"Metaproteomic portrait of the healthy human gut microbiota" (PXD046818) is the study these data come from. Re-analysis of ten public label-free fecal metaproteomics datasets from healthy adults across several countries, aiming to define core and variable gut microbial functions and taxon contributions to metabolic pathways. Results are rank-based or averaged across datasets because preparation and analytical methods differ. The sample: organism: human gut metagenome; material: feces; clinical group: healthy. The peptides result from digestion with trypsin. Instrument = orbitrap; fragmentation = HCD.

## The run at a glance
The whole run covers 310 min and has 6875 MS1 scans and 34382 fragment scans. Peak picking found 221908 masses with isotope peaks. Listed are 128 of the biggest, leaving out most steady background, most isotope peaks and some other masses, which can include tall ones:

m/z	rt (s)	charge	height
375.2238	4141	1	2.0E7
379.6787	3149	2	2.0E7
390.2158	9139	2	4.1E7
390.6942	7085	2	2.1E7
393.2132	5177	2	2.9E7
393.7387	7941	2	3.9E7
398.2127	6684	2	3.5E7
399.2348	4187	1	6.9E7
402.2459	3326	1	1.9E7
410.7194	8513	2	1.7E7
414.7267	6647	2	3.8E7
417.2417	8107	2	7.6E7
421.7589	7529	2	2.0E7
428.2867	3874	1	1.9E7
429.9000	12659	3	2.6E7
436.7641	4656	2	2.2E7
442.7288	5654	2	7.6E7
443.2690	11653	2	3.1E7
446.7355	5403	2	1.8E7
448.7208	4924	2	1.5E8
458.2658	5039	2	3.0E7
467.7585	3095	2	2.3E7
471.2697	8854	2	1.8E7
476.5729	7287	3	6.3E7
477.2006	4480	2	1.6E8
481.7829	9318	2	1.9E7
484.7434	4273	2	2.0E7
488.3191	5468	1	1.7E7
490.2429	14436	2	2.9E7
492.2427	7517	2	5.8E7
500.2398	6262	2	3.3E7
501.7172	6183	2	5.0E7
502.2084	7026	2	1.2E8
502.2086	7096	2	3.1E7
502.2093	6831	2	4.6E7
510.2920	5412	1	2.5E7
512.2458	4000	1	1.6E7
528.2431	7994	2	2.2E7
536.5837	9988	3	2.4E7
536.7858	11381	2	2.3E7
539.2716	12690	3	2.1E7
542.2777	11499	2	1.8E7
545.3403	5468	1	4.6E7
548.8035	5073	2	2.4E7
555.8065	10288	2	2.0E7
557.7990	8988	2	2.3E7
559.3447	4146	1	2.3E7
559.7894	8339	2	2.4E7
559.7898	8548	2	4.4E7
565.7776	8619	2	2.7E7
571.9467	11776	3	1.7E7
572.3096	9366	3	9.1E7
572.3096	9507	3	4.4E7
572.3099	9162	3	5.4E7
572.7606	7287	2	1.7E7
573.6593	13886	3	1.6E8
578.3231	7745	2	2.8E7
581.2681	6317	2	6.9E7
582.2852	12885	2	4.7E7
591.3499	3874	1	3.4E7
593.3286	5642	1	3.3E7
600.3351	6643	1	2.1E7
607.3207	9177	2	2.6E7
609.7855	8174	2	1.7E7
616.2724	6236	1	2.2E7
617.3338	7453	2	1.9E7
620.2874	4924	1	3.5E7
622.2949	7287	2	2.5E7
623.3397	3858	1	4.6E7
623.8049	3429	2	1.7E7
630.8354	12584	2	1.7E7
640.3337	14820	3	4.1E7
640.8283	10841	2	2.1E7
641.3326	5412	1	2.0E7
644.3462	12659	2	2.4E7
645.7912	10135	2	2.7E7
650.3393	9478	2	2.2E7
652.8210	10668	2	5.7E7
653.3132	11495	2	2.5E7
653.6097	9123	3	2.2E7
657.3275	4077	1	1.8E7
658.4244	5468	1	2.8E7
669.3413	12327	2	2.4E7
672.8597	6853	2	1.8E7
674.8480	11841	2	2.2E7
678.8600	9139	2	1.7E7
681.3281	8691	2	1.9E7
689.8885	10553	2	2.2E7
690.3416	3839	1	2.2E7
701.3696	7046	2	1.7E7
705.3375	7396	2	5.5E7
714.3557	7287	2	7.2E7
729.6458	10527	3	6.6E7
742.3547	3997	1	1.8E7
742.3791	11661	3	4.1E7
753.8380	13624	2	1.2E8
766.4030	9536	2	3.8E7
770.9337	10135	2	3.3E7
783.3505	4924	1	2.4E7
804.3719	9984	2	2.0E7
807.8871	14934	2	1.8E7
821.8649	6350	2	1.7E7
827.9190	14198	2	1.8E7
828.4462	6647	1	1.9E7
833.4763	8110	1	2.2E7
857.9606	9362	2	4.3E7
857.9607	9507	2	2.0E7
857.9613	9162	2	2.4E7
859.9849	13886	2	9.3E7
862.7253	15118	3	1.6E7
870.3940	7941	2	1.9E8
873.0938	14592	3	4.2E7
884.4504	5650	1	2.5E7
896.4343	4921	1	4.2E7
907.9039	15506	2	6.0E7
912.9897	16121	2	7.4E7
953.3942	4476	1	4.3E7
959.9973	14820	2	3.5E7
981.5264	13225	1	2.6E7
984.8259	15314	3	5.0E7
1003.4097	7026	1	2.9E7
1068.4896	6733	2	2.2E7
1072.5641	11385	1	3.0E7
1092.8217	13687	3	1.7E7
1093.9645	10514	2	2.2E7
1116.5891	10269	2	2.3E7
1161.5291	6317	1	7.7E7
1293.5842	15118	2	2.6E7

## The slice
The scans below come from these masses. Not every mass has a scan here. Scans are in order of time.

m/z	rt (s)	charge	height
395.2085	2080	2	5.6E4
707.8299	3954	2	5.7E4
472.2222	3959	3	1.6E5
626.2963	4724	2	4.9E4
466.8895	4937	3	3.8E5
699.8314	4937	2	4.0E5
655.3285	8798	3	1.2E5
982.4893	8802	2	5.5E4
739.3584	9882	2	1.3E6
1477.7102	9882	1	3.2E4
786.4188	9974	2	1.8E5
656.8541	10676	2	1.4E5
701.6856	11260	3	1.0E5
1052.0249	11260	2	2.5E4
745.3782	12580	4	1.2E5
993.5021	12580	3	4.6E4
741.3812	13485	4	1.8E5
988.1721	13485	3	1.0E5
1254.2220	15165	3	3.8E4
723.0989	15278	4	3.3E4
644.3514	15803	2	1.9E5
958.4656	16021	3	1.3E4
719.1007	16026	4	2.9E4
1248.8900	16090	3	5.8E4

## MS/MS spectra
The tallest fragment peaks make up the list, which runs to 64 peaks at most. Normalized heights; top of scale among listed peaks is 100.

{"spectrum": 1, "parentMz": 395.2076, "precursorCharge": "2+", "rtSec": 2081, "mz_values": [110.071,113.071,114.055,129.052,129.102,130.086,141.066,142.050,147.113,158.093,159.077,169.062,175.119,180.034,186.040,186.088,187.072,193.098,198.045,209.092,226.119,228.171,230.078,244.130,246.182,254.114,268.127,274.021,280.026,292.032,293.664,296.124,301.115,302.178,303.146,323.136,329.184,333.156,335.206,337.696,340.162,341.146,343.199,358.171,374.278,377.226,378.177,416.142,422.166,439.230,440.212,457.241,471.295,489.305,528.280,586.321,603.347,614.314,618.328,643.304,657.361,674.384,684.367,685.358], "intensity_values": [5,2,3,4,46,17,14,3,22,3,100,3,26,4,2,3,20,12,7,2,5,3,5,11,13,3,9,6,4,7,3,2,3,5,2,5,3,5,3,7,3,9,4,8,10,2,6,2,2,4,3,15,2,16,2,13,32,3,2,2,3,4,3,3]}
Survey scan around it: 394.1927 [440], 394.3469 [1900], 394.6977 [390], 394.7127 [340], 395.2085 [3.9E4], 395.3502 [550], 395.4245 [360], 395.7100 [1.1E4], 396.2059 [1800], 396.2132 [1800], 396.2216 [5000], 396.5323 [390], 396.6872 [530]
Possible sequences: {"DANDKVK": 0.99}
Labelled peaks: y1 147.113, y2 246.182, y3 374.278, y4 489.305, y5 603.347, y5 2+ 302.178, y6 674.384, y6 2+ 337.696, b2 187.072, b3 301.115, b4 416.142, b6 643.304, y1-H2O 129.102, y1-NH3 130.086, y2-H2O 228.171, y4-H2O 471.295, y5-NH3 586.321, y5-NH3 2+ 293.664, y6-NH3 657.361, y6-NH3 2+ 329.184, b2-H2O 169.062, a2 159.077, internal AN-CO 158.093, internal AN 186.088, internal ND 230.078, internal DK 244.130, internal DKV 343.199, internal NDK 358.171, internal NDKV 457.241

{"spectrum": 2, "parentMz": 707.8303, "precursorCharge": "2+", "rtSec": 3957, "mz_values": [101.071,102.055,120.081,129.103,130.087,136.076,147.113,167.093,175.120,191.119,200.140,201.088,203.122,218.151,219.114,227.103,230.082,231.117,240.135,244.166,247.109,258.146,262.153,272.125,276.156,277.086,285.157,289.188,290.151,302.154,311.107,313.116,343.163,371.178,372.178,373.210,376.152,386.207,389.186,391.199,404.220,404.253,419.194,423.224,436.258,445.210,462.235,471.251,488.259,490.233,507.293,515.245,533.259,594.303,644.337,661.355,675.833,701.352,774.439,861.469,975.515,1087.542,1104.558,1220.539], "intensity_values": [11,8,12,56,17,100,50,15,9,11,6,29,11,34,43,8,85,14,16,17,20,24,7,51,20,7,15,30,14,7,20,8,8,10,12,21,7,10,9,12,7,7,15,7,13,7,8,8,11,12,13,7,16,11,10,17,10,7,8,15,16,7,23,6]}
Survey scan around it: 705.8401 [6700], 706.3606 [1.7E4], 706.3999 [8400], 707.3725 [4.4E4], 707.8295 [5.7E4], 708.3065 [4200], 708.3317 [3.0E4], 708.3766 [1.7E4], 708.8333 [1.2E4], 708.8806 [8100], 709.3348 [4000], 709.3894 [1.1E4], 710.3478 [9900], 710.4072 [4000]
Possible sequences: {"YM[Oxidation]ENSLKEQEK": 0.99}
Labelled peaks: y1 147.113, y2 276.156, y3 404.220, y4 533.259, y5 661.355, y6 774.439, y7 861.469, y8 975.515, y8 2+ 488.259, y9 1104.558, b2 311.107, y1-H2O 129.103, y1-NH3 130.087, y2-H2O 258.146, y3-H2O 386.207, y4-H2O 515.245, b2-CH4SO 247.109, b3-CH4SO 376.152, parent-CH4SO 2+ 675.833, immonium Q 101.071, immonium E 102.055, immonium Y 136.076

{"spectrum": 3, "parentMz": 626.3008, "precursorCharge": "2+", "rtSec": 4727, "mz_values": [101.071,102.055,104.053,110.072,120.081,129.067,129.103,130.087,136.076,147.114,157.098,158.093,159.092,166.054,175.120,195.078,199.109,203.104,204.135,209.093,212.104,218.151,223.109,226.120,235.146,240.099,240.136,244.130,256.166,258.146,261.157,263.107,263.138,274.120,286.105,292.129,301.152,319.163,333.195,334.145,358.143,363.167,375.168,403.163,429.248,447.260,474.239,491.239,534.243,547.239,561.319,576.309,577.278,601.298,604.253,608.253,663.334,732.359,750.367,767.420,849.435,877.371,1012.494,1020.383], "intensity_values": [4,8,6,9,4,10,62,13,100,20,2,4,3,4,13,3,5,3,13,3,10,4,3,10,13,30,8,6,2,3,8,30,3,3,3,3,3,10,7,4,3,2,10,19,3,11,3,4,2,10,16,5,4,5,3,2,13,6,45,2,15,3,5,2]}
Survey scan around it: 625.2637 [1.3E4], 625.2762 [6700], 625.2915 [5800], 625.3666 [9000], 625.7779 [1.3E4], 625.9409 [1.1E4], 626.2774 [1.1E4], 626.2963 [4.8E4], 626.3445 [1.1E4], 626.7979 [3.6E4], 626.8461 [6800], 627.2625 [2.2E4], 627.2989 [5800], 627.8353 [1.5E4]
Possible sequences: {"[Gln->pyro-Glu]-QQYVSSEKDGK": 0.99}
Labelled peaks: y1 147.114, y2 204.135, y3 319.163, y4 447.260, y6 663.334, y7 750.367, y8 849.435, y9 1012.494, b2 240.099, b3 403.163, y1-H2O 129.103, y1-NH3 130.087, y3-H2O 301.152, y4-H2O 429.248, y7-H2O 732.359, a2 212.104, a3 375.168, internal YV-CO 235.146, internal EK-H2O 240.136, internal KD 244.130, internal EK 258.146, internal YV 263.138, internal QY 292.129, immonium Q 101.071, immonium E 102.055, immonium Y 136.076

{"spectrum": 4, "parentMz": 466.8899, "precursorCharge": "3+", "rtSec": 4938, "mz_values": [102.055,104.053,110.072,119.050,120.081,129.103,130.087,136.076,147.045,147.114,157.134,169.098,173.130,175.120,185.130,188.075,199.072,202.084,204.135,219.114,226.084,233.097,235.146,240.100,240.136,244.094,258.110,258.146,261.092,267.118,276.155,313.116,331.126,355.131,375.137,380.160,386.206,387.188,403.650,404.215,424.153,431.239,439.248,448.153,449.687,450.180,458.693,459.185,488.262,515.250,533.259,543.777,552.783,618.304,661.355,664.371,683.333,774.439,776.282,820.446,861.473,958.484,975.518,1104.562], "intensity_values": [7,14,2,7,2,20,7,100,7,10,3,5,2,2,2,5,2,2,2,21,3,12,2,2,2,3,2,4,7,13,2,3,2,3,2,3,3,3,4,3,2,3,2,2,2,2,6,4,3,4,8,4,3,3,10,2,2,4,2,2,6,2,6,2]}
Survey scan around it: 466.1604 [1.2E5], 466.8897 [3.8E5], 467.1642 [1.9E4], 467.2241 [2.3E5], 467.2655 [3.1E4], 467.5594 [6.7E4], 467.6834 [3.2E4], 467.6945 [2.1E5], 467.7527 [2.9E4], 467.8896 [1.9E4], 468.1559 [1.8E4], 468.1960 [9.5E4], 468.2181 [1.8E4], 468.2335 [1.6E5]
Relative to scan 2, the neutral mass is about 16.00 Da lighter. Shared peaks include that scan's y3, y4, y5, y6, y7, y8, y8 2+ and y9.
Possible sequences: {"YMENSLKEQEK": 0.99}
Labelled peaks: y1 147.114, y2 276.155, y3 404.215, y4 533.259, y5 661.355, y6 774.439, y7 861.473, y7 2+ 431.239, y8 975.518, y8 2+ 488.262, y9 1104.562, y9 2+ 552.783, y10 2+ 618.304, b3 424.153, y1-H2O 129.103, y1-NH3 130.087, y2-H2O 258.146, y3-H2O 386.206, y3-NH3 387.188, y4-H2O 515.250, y8-NH3 958.484, y9-H2O 2+ 543.777, a2 267.118, internal NS 202.084, internal EN-H2O 226.084, internal ME-CO 233.097, internal EQ-H2O 240.100, internal EN 244.094, internal EQ 258.110, internal ME 261.092, internal ENS-H2O 313.116, internal ENS 331.126, internal MEN 375.137, immonium E 102.055, immonium M 104.053, immonium Y 136.076

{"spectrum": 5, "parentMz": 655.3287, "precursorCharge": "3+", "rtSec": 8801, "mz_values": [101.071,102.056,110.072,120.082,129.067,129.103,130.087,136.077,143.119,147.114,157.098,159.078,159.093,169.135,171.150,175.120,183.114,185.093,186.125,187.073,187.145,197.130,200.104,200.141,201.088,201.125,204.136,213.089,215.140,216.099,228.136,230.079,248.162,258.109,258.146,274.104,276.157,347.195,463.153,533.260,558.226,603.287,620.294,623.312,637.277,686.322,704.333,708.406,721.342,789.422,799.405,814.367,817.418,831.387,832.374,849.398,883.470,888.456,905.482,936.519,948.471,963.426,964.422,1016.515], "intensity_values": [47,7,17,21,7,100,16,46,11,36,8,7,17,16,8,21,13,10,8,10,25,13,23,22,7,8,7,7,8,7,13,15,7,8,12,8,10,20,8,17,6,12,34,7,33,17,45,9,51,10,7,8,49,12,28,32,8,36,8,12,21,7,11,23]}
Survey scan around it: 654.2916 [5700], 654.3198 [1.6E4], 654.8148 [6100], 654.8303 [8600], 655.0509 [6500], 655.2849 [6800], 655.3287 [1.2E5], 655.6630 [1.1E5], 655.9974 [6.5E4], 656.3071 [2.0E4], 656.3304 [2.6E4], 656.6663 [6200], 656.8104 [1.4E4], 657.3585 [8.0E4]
Possible sequences: {"KLMDDTIAQVQTSGEAEK": 0.99}
Labelled peaks: y1 147.114, y2 276.157, y3 347.195, y5 533.260, y6 620.294, y7 721.342, y8 849.398, y9 948.471, b5 603.287, b6 704.333, b7 817.418, b8 888.456, b9 1016.515, y1-H2O 129.103, y1-NH3 130.087, y2-H2O 258.146, y8-H2O 831.387, y8-NH3 832.374, b6-H2O 686.322, b7-H2O 799.405, a7 789.422, internal GE-CO 159.078, internal GE 187.073, internal TI-CO 187.145, internal TI-H2O 197.130, internal AQ 200.104, internal QV-CO 200.141, internal EA 201.088, internal TI 215.140, internal QV 228.136, internal GEA 258.109, internal SGE 274.104, internal MDDT 463.153, immonium Q 101.071, immonium E 102.056

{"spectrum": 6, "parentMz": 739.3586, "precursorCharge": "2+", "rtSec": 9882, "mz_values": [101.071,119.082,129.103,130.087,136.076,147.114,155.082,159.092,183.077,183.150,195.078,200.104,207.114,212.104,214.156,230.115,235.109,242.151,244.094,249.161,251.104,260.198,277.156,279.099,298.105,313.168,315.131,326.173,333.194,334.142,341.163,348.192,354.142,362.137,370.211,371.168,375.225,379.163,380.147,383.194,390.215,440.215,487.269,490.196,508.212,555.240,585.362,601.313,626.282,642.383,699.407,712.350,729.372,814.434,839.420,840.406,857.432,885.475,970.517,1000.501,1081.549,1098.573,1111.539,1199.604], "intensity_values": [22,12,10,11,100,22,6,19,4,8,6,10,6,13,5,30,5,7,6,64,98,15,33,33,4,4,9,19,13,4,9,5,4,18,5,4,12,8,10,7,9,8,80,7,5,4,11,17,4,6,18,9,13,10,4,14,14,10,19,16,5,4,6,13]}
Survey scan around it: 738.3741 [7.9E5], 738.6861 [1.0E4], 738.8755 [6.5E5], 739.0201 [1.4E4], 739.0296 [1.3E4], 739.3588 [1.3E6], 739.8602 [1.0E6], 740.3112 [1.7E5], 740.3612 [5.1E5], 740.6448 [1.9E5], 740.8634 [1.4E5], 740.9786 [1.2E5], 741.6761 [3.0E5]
Possible sequences: {"DYTQLQQNPGWK": 0.99}
Labelled peaks: y1 147.114, y2 333.194, y3 390.215, y4 487.269, y5 601.313, y6 729.372, y7 857.432, y8 970.517, y9 1098.573, b2 279.099, b3 380.147, y1-H2O 129.103, y1-NH3 130.087, y6-NH3 712.350, y7-NH3 840.406, y9-NH3 1081.549, b3-H2O 362.137, b4-H2O 490.196, a2 251.104, internal PG 155.082, internal NP 212.104, internal QL-CO 214.156, internal TQ 230.115, internal QL 242.151, internal PGW 341.163, internal QLQ 370.211, internal QQN 371.168, immonium Q 101.071, immonium Y 136.076, immonium W 159.092

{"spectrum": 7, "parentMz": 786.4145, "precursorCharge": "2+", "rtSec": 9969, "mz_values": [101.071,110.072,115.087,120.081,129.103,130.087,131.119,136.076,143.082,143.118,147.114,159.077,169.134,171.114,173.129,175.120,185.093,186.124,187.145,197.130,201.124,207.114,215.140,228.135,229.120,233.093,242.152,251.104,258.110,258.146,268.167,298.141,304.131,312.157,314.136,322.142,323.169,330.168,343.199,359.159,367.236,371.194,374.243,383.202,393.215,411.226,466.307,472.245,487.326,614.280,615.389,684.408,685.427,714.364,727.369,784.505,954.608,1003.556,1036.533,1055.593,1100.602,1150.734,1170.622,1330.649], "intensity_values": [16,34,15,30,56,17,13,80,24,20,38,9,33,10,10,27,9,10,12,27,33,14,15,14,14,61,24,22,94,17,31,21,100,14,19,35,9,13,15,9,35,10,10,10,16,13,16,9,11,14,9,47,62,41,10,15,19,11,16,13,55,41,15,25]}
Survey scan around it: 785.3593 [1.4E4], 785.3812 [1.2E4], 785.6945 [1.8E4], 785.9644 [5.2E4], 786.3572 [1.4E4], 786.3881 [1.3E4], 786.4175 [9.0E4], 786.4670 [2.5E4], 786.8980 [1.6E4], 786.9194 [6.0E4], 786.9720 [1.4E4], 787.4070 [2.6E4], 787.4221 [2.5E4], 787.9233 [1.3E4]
Possible sequences: {"AADLTPSETAQLNLK": 0.99}
Labelled peaks: y1 147.114, y3 374.243, y4 487.326, y5 615.389, y9 1003.556, y10 1100.602, b2 143.082, b3 258.110, b4 371.194, b5 472.245, y1-H2O 129.103, y1-NH3 130.087, a2 115.087, a4 343.199, immonium Q 101.071

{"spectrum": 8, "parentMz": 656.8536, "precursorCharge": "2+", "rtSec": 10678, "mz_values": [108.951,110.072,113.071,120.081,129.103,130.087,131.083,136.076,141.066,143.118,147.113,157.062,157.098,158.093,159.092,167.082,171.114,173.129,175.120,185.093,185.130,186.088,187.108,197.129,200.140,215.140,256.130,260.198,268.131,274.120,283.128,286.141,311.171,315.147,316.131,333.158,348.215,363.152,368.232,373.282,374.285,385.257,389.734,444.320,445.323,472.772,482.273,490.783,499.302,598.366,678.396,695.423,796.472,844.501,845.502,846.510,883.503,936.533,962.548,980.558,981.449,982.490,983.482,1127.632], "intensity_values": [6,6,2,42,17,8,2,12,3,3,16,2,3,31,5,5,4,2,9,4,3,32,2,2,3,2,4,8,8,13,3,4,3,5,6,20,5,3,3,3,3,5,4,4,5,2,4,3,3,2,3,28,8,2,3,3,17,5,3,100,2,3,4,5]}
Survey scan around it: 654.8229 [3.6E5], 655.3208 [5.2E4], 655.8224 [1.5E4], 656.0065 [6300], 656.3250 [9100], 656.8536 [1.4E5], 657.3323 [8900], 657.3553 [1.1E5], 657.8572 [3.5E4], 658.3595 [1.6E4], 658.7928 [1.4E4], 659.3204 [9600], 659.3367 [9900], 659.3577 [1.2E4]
Possible sequences: {"NAFPSTPVNPLR": 0.99}
Labelled peaks: y1 175.120, y3 385.257, y4 499.302, y5 598.366, y6 695.423, y6 2+ 348.215, y7 796.472, y8 883.503, y9 980.558, y9 2+ 490.783, y10 1127.632, b2 186.088, b3 333.158, y3-NH3 368.232, y4-NH3 482.273, y6-NH3 678.396, y7-H2O 2+ 389.734, y9-H2O 962.548, b3-H2O 315.147, b3-NH3 316.131, a2 158.093, internal PS-CO 157.098, internal PS-H2O 167.082, internal PS 185.093, internal PV 197.129, internal PST-H2O 268.131, internal PST 286.141, internal PVN 311.171, immonium F 120.081

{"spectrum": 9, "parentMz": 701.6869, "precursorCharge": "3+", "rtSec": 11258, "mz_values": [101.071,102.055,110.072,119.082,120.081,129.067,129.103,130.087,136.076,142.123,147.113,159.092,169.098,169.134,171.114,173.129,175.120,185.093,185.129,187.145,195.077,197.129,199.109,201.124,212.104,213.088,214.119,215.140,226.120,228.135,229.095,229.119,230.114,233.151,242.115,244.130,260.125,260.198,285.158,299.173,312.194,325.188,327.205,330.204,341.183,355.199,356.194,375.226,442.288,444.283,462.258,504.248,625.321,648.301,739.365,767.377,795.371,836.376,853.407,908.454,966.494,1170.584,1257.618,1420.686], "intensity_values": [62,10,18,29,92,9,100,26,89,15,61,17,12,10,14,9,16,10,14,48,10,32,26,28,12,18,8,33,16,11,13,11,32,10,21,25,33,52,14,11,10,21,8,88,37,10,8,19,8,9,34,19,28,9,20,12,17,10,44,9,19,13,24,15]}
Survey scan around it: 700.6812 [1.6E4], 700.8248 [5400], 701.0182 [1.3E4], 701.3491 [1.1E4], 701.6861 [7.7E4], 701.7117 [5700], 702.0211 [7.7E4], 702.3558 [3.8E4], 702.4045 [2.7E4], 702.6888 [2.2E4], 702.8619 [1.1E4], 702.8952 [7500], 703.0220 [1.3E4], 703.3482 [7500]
Possible sequences: {"ITQPDKYSGFLNNYSDLK": 0.99}
Labelled peaks: y1 147.113, y2 260.198, y3 375.226, y4 462.258, y5 625.321, y6 739.365, y7 853.407, y8 966.494, y10 1170.584, y11 1257.618, y12 1420.686, b2 215.140, y1-H2O 129.103, y1-NH3 130.087, y7-NH3 836.376, b2-H2O 197.129, b3-H2O 325.188, a2 187.145, internal PD-CO 185.093, internal DL-CO 201.124, internal TQ-H2O 212.104, internal PD 213.088, internal QP 226.120, internal LN 228.135, internal NN 229.095, internal DL 229.119, internal TQ 230.114, internal DK 244.130, internal PDK 341.183, internal PDKY 504.248, internal PDKYSG 648.301, immonium Q 101.071, immonium F 120.081, immonium Y 136.076

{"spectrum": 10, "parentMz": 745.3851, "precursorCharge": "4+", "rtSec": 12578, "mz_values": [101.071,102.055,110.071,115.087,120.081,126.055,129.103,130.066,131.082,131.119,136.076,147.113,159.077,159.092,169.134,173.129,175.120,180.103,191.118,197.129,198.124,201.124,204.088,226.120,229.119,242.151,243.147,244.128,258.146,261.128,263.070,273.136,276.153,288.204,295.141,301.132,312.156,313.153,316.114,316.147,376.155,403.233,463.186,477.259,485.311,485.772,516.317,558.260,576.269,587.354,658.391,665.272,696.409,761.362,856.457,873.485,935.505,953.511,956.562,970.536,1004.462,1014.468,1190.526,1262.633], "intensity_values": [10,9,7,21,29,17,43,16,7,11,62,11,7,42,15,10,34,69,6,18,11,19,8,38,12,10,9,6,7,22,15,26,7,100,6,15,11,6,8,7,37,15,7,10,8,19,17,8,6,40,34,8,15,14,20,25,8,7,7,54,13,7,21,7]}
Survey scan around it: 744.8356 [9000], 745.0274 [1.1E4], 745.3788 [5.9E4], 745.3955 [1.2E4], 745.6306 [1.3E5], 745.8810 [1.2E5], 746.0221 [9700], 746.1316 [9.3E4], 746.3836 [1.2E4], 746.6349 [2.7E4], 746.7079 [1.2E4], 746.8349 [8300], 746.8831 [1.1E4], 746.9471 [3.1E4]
Possible sequences: {"LM[Oxidation]DLSINKNWIDKEEYPQSAAIDLR": 0.99}
Labelled peaks: y1 175.120, y2 288.204, y3 403.233, y4 516.317, y5 587.354, y6 658.391, y8 873.485, y9 970.536, y9 2+ 485.772, y11 1262.633, b2 261.128, b3 376.155, b5 576.269, y8-NH3 856.457, y9-NH3 953.511, y9-NH3 2+ 477.259, b2-CH4SO 197.129, b3-CH4SO 312.156, b5-H2O 558.260, internal SA-CO 131.082, internal SA 159.077, internal LS-CO 173.129, internal PQ-CO 198.124, internal LS 201.124, internal PQ 226.120, internal DL 229.119, internal NK 243.147, internal DK 244.128, internal KE 258.146, internal M[Oxidation]D 263.070, internal NW-CO 273.136, internal PQS-H2O 295.141, internal NW 301.132, internal PQS 313.153, internal M[Oxidation]DLS 463.186, immonium Q 101.071, immonium E 102.055, immonium Y 136.076, immonium W 159.092

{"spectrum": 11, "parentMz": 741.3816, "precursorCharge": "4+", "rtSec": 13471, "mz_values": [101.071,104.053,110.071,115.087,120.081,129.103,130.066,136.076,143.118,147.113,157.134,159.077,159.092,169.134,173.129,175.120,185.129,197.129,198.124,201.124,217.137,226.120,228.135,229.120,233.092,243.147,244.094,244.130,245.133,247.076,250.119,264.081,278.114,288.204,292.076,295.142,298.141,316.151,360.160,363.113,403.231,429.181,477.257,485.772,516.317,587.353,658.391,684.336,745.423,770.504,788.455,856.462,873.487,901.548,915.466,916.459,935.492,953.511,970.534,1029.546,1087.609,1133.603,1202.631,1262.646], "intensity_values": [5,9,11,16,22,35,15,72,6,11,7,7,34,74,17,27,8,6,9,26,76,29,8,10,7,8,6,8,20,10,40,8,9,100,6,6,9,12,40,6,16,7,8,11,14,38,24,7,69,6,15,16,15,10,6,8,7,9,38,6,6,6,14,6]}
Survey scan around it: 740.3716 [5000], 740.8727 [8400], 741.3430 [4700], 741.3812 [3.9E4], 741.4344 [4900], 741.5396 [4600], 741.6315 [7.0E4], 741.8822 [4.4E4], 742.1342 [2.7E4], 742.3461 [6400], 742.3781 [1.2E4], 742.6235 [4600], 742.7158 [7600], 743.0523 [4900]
Relative to scan 10, the neutral mass is about 16.01 Da lighter. Recurring here: that scan's y3, y4, y5, y6, y8, y9, y9 2+ and y11.
Possible sequences: {"LMDLSINKNWIDKEEYPQSAAIDLR": 0.99}
Labelled peaks: y1 175.120, y2 288.204, y3 403.231, y4 516.317, y5 587.353, y6 658.391, y7 745.423, y8 873.487, y9 970.534, y9 2+ 485.772, y10 1133.603, y11 1262.646, b2 245.133, b3 360.160, b9 1029.546, b15 2+ 915.466, y8-NH3 856.462, y9-NH3 953.511, y9-NH3 2+ 477.257, a2 217.137, internal AI-CO 157.134, internal SA 159.077, internal LS-CO 173.129, internal AI 185.129, internal PQ-CO 198.124, internal LS 201.124, internal PQ 226.120, internal IN 228.135, internal DL 229.120, internal NK 243.147, internal DK 244.130, internal MD 247.076, internal DLS-H2O 298.141, internal DLS 316.151, immonium Q 101.071, immonium M 104.053, immonium Y 136.076, immonium W 159.092

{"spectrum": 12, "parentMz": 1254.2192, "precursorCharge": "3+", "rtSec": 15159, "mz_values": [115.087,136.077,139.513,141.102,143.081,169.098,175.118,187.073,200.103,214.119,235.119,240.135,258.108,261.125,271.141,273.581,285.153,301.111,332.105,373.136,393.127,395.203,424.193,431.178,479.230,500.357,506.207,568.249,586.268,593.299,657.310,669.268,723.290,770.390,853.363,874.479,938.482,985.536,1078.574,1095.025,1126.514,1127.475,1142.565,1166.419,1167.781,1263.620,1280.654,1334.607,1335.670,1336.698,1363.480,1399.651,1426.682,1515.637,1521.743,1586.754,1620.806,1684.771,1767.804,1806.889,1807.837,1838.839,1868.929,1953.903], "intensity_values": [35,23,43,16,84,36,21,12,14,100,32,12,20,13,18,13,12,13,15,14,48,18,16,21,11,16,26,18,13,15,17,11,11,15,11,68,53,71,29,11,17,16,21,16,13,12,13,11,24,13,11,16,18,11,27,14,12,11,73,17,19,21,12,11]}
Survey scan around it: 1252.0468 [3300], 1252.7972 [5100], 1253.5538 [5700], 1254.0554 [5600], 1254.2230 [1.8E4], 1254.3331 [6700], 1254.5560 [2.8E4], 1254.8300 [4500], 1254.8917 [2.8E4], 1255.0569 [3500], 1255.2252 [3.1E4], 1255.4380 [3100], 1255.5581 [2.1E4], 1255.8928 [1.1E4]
Possible sequences: {"AAAAGENEEWTTDYPHFADVADQEGFPAIATM[Oxidation]YR": 0.90}
Labelled peaks: y1 175.118, y4 586.268, y5 657.310, y6 770.390, y8 938.482, y10 1142.565, y12 1399.651, y15 1684.771, y20 2+ 1126.514, b2 143.081, b3 214.119, b4 285.153, y4-H2O 568.249, y5-CH4SO 593.299, y8-CH4SO 874.479, y12-CH4SO 1335.670, y15-CH4SO 1620.806, y26-NH3 2+ 1515.637, a2 115.087, internal AAG 200.103, internal AGE 258.108, internal AAAG 271.141, internal GEN 301.111, internal ENE 373.136, immonium Y 136.077

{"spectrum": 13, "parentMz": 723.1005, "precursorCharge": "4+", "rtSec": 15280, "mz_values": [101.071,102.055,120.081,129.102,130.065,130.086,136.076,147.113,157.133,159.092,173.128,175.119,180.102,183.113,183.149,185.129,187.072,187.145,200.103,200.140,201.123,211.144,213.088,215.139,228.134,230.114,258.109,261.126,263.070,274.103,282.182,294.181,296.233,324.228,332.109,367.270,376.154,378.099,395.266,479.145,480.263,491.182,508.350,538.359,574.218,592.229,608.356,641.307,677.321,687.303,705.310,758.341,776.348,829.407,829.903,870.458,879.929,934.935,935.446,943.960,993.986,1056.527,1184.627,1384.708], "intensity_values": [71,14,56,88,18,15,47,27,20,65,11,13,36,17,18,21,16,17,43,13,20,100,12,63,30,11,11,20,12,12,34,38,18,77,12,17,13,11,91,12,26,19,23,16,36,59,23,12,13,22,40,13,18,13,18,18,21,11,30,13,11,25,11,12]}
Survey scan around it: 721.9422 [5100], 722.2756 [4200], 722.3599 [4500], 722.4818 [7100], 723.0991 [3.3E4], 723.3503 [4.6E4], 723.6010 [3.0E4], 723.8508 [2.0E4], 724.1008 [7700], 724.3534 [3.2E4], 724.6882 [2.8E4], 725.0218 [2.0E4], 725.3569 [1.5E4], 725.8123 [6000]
Possible sequences: {"LM[Oxidation]DDTIAQVQTSGEAEKWFDKWFK": 0.99}
Labelled peaks: y1 147.113, y2 294.181, y3 480.263, y4 608.356, y6 870.458, y7 1056.527, y8 1184.627, y10 1384.708, y13 2+ 829.407, y14 2+ 879.929, y15 2+ 943.960, b2 261.126, b3 376.154, b4 491.182, b5 592.229, b6 705.310, b7 776.348, y1-H2O 129.102, y1-NH3 130.086, y15-NH3 2+ 935.446, b5-H2O 574.218, b6-H2O 687.303, b7-H2O 758.341, a6 677.321, internal GEA 258.109, internal SGE 274.103, internal DDT 332.109, internal M[Oxidation]DD 378.099, internal M[Oxidation]DDT 479.145, immonium Q 101.071, immonium E 102.055, immonium F 120.081, immonium W 159.092, y13 2+ iso1 829.903

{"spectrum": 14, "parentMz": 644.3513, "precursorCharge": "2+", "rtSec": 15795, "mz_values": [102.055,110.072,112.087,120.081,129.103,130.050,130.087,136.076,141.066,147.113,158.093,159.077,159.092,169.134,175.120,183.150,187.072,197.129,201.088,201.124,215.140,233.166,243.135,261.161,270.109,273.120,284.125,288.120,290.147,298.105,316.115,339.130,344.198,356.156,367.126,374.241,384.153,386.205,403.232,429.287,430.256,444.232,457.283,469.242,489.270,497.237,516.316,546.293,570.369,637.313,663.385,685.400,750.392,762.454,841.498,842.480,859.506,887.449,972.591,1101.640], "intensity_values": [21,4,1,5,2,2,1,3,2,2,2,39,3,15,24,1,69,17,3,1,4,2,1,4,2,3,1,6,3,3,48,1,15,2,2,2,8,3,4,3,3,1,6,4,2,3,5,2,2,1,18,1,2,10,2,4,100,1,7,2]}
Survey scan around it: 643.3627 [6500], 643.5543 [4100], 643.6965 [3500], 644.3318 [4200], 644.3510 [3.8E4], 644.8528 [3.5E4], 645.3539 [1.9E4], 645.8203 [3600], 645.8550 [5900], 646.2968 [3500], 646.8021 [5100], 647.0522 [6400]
Possible sequences: {"DAEIPVFLLDR": 0.99}
Labelled peaks: y1 175.120, y2 290.147, y3 403.232, y4 516.316, y5 663.385, y6 762.454, y7 859.506, y7 2+ 430.256, y8 972.591, y9 1101.640, b2 187.072, b3 316.115, y1-NH3 158.093, y2-NH3 273.120, y3-NH3 386.205, y7-H2O 841.498, y7-NH3 842.480, b3-H2O 298.105, a2 159.077, a3 288.120, internal PV-CO 169.134, internal PV 197.129, internal AE 201.088, internal EI-CO 215.140, internal FL-CO 233.166, internal EI 243.135, internal FL 261.161, internal PVF 344.198, internal IPVF 457.283, internal FLLD 489.270, internal PVFLL 570.369, immonium E 102.055, immonium R-NH3 112.087, immonium F 120.081

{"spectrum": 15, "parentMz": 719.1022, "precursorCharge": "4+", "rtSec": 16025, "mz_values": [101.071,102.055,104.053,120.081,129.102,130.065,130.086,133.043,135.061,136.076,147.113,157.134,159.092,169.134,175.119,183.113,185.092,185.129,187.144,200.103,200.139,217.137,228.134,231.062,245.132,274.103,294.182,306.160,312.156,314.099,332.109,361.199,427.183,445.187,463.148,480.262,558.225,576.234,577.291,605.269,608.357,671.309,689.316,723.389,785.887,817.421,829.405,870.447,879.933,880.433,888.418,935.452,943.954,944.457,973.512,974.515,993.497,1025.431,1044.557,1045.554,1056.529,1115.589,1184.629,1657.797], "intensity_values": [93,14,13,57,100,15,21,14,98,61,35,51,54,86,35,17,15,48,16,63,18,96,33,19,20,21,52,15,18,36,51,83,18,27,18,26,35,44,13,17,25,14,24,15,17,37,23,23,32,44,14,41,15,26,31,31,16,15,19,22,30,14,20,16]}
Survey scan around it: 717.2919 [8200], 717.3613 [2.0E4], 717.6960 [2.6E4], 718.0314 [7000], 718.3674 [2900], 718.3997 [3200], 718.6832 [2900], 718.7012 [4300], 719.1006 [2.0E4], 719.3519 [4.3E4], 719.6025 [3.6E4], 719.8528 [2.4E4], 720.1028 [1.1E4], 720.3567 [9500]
Compared with scan 13, this peptide measures about 15.99 Da lighter. Recurring here: that scan's y3, y4, y6, y7, y8, y13 2+, y14 2+ and y15 2+. Shifted by that mass: that scan's b2 to 245.132, b5 to 576.234, b6 to 689.316.
Possible sequences: {"LMDDTIAQVQTSGEAEKWFDKWFK": 0.99}
Labelled peaks: y1 147.113, y2 294.182, y3 480.262, y4 608.357, y5 723.389, y6 870.447, y7 1056.529, y8 1184.629, y12 2+ 785.887, y13 1657.797, y13 2+ 829.405, y14 2+ 879.933, y15 2+ 943.954, y16 2+ 993.497, b2 245.132, b5 576.234, b6 689.316, b8 888.418, y1-H2O 129.102, y1-NH3 130.086, y15-NH3 2+ 935.452, b5-H2O 558.225, b6-H2O 671.309, a2 217.137, internal SGE 274.103, internal DDT-H2O 314.099, internal DDT 332.109, internal MDDT 463.148, immonium Q 101.071, immonium E 102.055, immonium M 104.053, immonium F 120.081, immonium W 159.092, y14 2+ iso1 880.433, y15 2+ iso1 944.457

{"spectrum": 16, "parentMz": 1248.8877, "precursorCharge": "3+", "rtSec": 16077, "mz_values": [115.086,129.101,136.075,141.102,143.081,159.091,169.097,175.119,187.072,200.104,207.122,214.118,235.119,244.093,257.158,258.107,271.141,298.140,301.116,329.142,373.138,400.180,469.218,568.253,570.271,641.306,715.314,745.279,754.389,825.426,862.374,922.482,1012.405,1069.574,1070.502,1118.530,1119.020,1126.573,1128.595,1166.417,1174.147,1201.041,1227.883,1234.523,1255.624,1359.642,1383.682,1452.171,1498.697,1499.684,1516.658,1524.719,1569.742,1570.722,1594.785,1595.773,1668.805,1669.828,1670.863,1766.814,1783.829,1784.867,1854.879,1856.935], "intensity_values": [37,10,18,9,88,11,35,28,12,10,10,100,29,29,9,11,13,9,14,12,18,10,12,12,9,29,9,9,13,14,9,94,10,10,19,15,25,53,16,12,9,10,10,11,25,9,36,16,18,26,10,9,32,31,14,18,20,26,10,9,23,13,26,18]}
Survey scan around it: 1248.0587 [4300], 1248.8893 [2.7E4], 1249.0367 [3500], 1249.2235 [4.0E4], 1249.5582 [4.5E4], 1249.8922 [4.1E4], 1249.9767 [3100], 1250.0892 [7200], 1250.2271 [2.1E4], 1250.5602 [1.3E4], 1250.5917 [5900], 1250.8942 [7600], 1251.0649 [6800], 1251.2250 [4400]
Compared with scan 12, the neutral mass is about 15.99 Da lighter. Recurring here: that scan's b2, b3 and y1. Shifted by that mass: that scan's y4 to 570.271, y5 to 641.306, y6 to 754.389, y8 to 922.482, y10 to 1126.573.
Possible sequences: {"AAAAGENEEWTTDYPHFADVADQEGFPAIATMYR": 0.99}
Labelled peaks: y1 175.119, y3 469.218, y3 2+ 235.119, y4 570.271, y5 641.306, y6 754.389, y7 825.426, y8 922.482, y10 1126.573, y11 1255.624, y12 1383.682, y13 1498.697, y14 1569.742, y15 1668.805, y16 1783.829, y17 1854.879, y20 2+ 1118.530, b2 143.081, b3 214.118, y16-NH3 1766.814, b10-NH3 1012.405, a2 115.086, internal PA-CO 141.102, internal PA 169.097, internal GE 187.072, internal AAG 200.104, internal EN 244.093, internal QE 258.107, internal AAAG 271.141, internal GEN 301.116, internal ENE 373.138, internal PHFAD 568.253, immonium Y 136.075, immonium W 159.091

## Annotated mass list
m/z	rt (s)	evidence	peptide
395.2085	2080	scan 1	DANDKVK
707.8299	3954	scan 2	YM[Oxidation]ENSLKEQEK
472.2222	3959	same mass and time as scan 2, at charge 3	YM[Oxidation]ENSLKEQEK
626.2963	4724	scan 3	[Gln->pyro-Glu]-QQYVSSEKDGK
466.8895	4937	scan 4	YMENSLKEQEK
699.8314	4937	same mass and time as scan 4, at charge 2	YMENSLKEQEK
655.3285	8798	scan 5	KLMDDTIAQVQTSGEAEK
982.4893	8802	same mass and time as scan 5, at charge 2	KLMDDTIAQVQTSGEAEK
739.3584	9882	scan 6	DYTQLQQNPGWK
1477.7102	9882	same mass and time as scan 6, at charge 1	DYTQLQQNPGWK
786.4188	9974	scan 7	AADLTPSETAQLNLK
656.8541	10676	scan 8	NAFPSTPVNPLR
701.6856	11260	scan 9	ITQPDKYSGFLNNYSDLK
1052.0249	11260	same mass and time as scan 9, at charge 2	ITQPDKYSGFLNNYSDLK
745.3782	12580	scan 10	LM[Oxidation]DLSINKNWIDKEEYPQSAAIDLR
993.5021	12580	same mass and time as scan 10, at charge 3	LM[Oxidation]DLSINKNWIDKEEYPQSAAIDLR
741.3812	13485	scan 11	LMDLSINKNWIDKEEYPQSAAIDLR
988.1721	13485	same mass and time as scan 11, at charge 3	LMDLSINKNWIDKEEYPQSAAIDLR
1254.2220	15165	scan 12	AAAAGENEEWTTDYPHFADVADQEGFPAIATM[Oxidation]YR
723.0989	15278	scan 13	LM[Oxidation]DDTIAQVQTSGEAEKWFDKWFK
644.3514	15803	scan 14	DAEIPVFLLDR
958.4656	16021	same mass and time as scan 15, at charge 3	LMDDTIAQVQTSGEAEKWFDKWFK
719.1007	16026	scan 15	LMDDTIAQVQTSGEAEKWFDKWFK
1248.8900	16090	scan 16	AAAAGENEEWTTDYPHFADVADQEGFPAIATMYR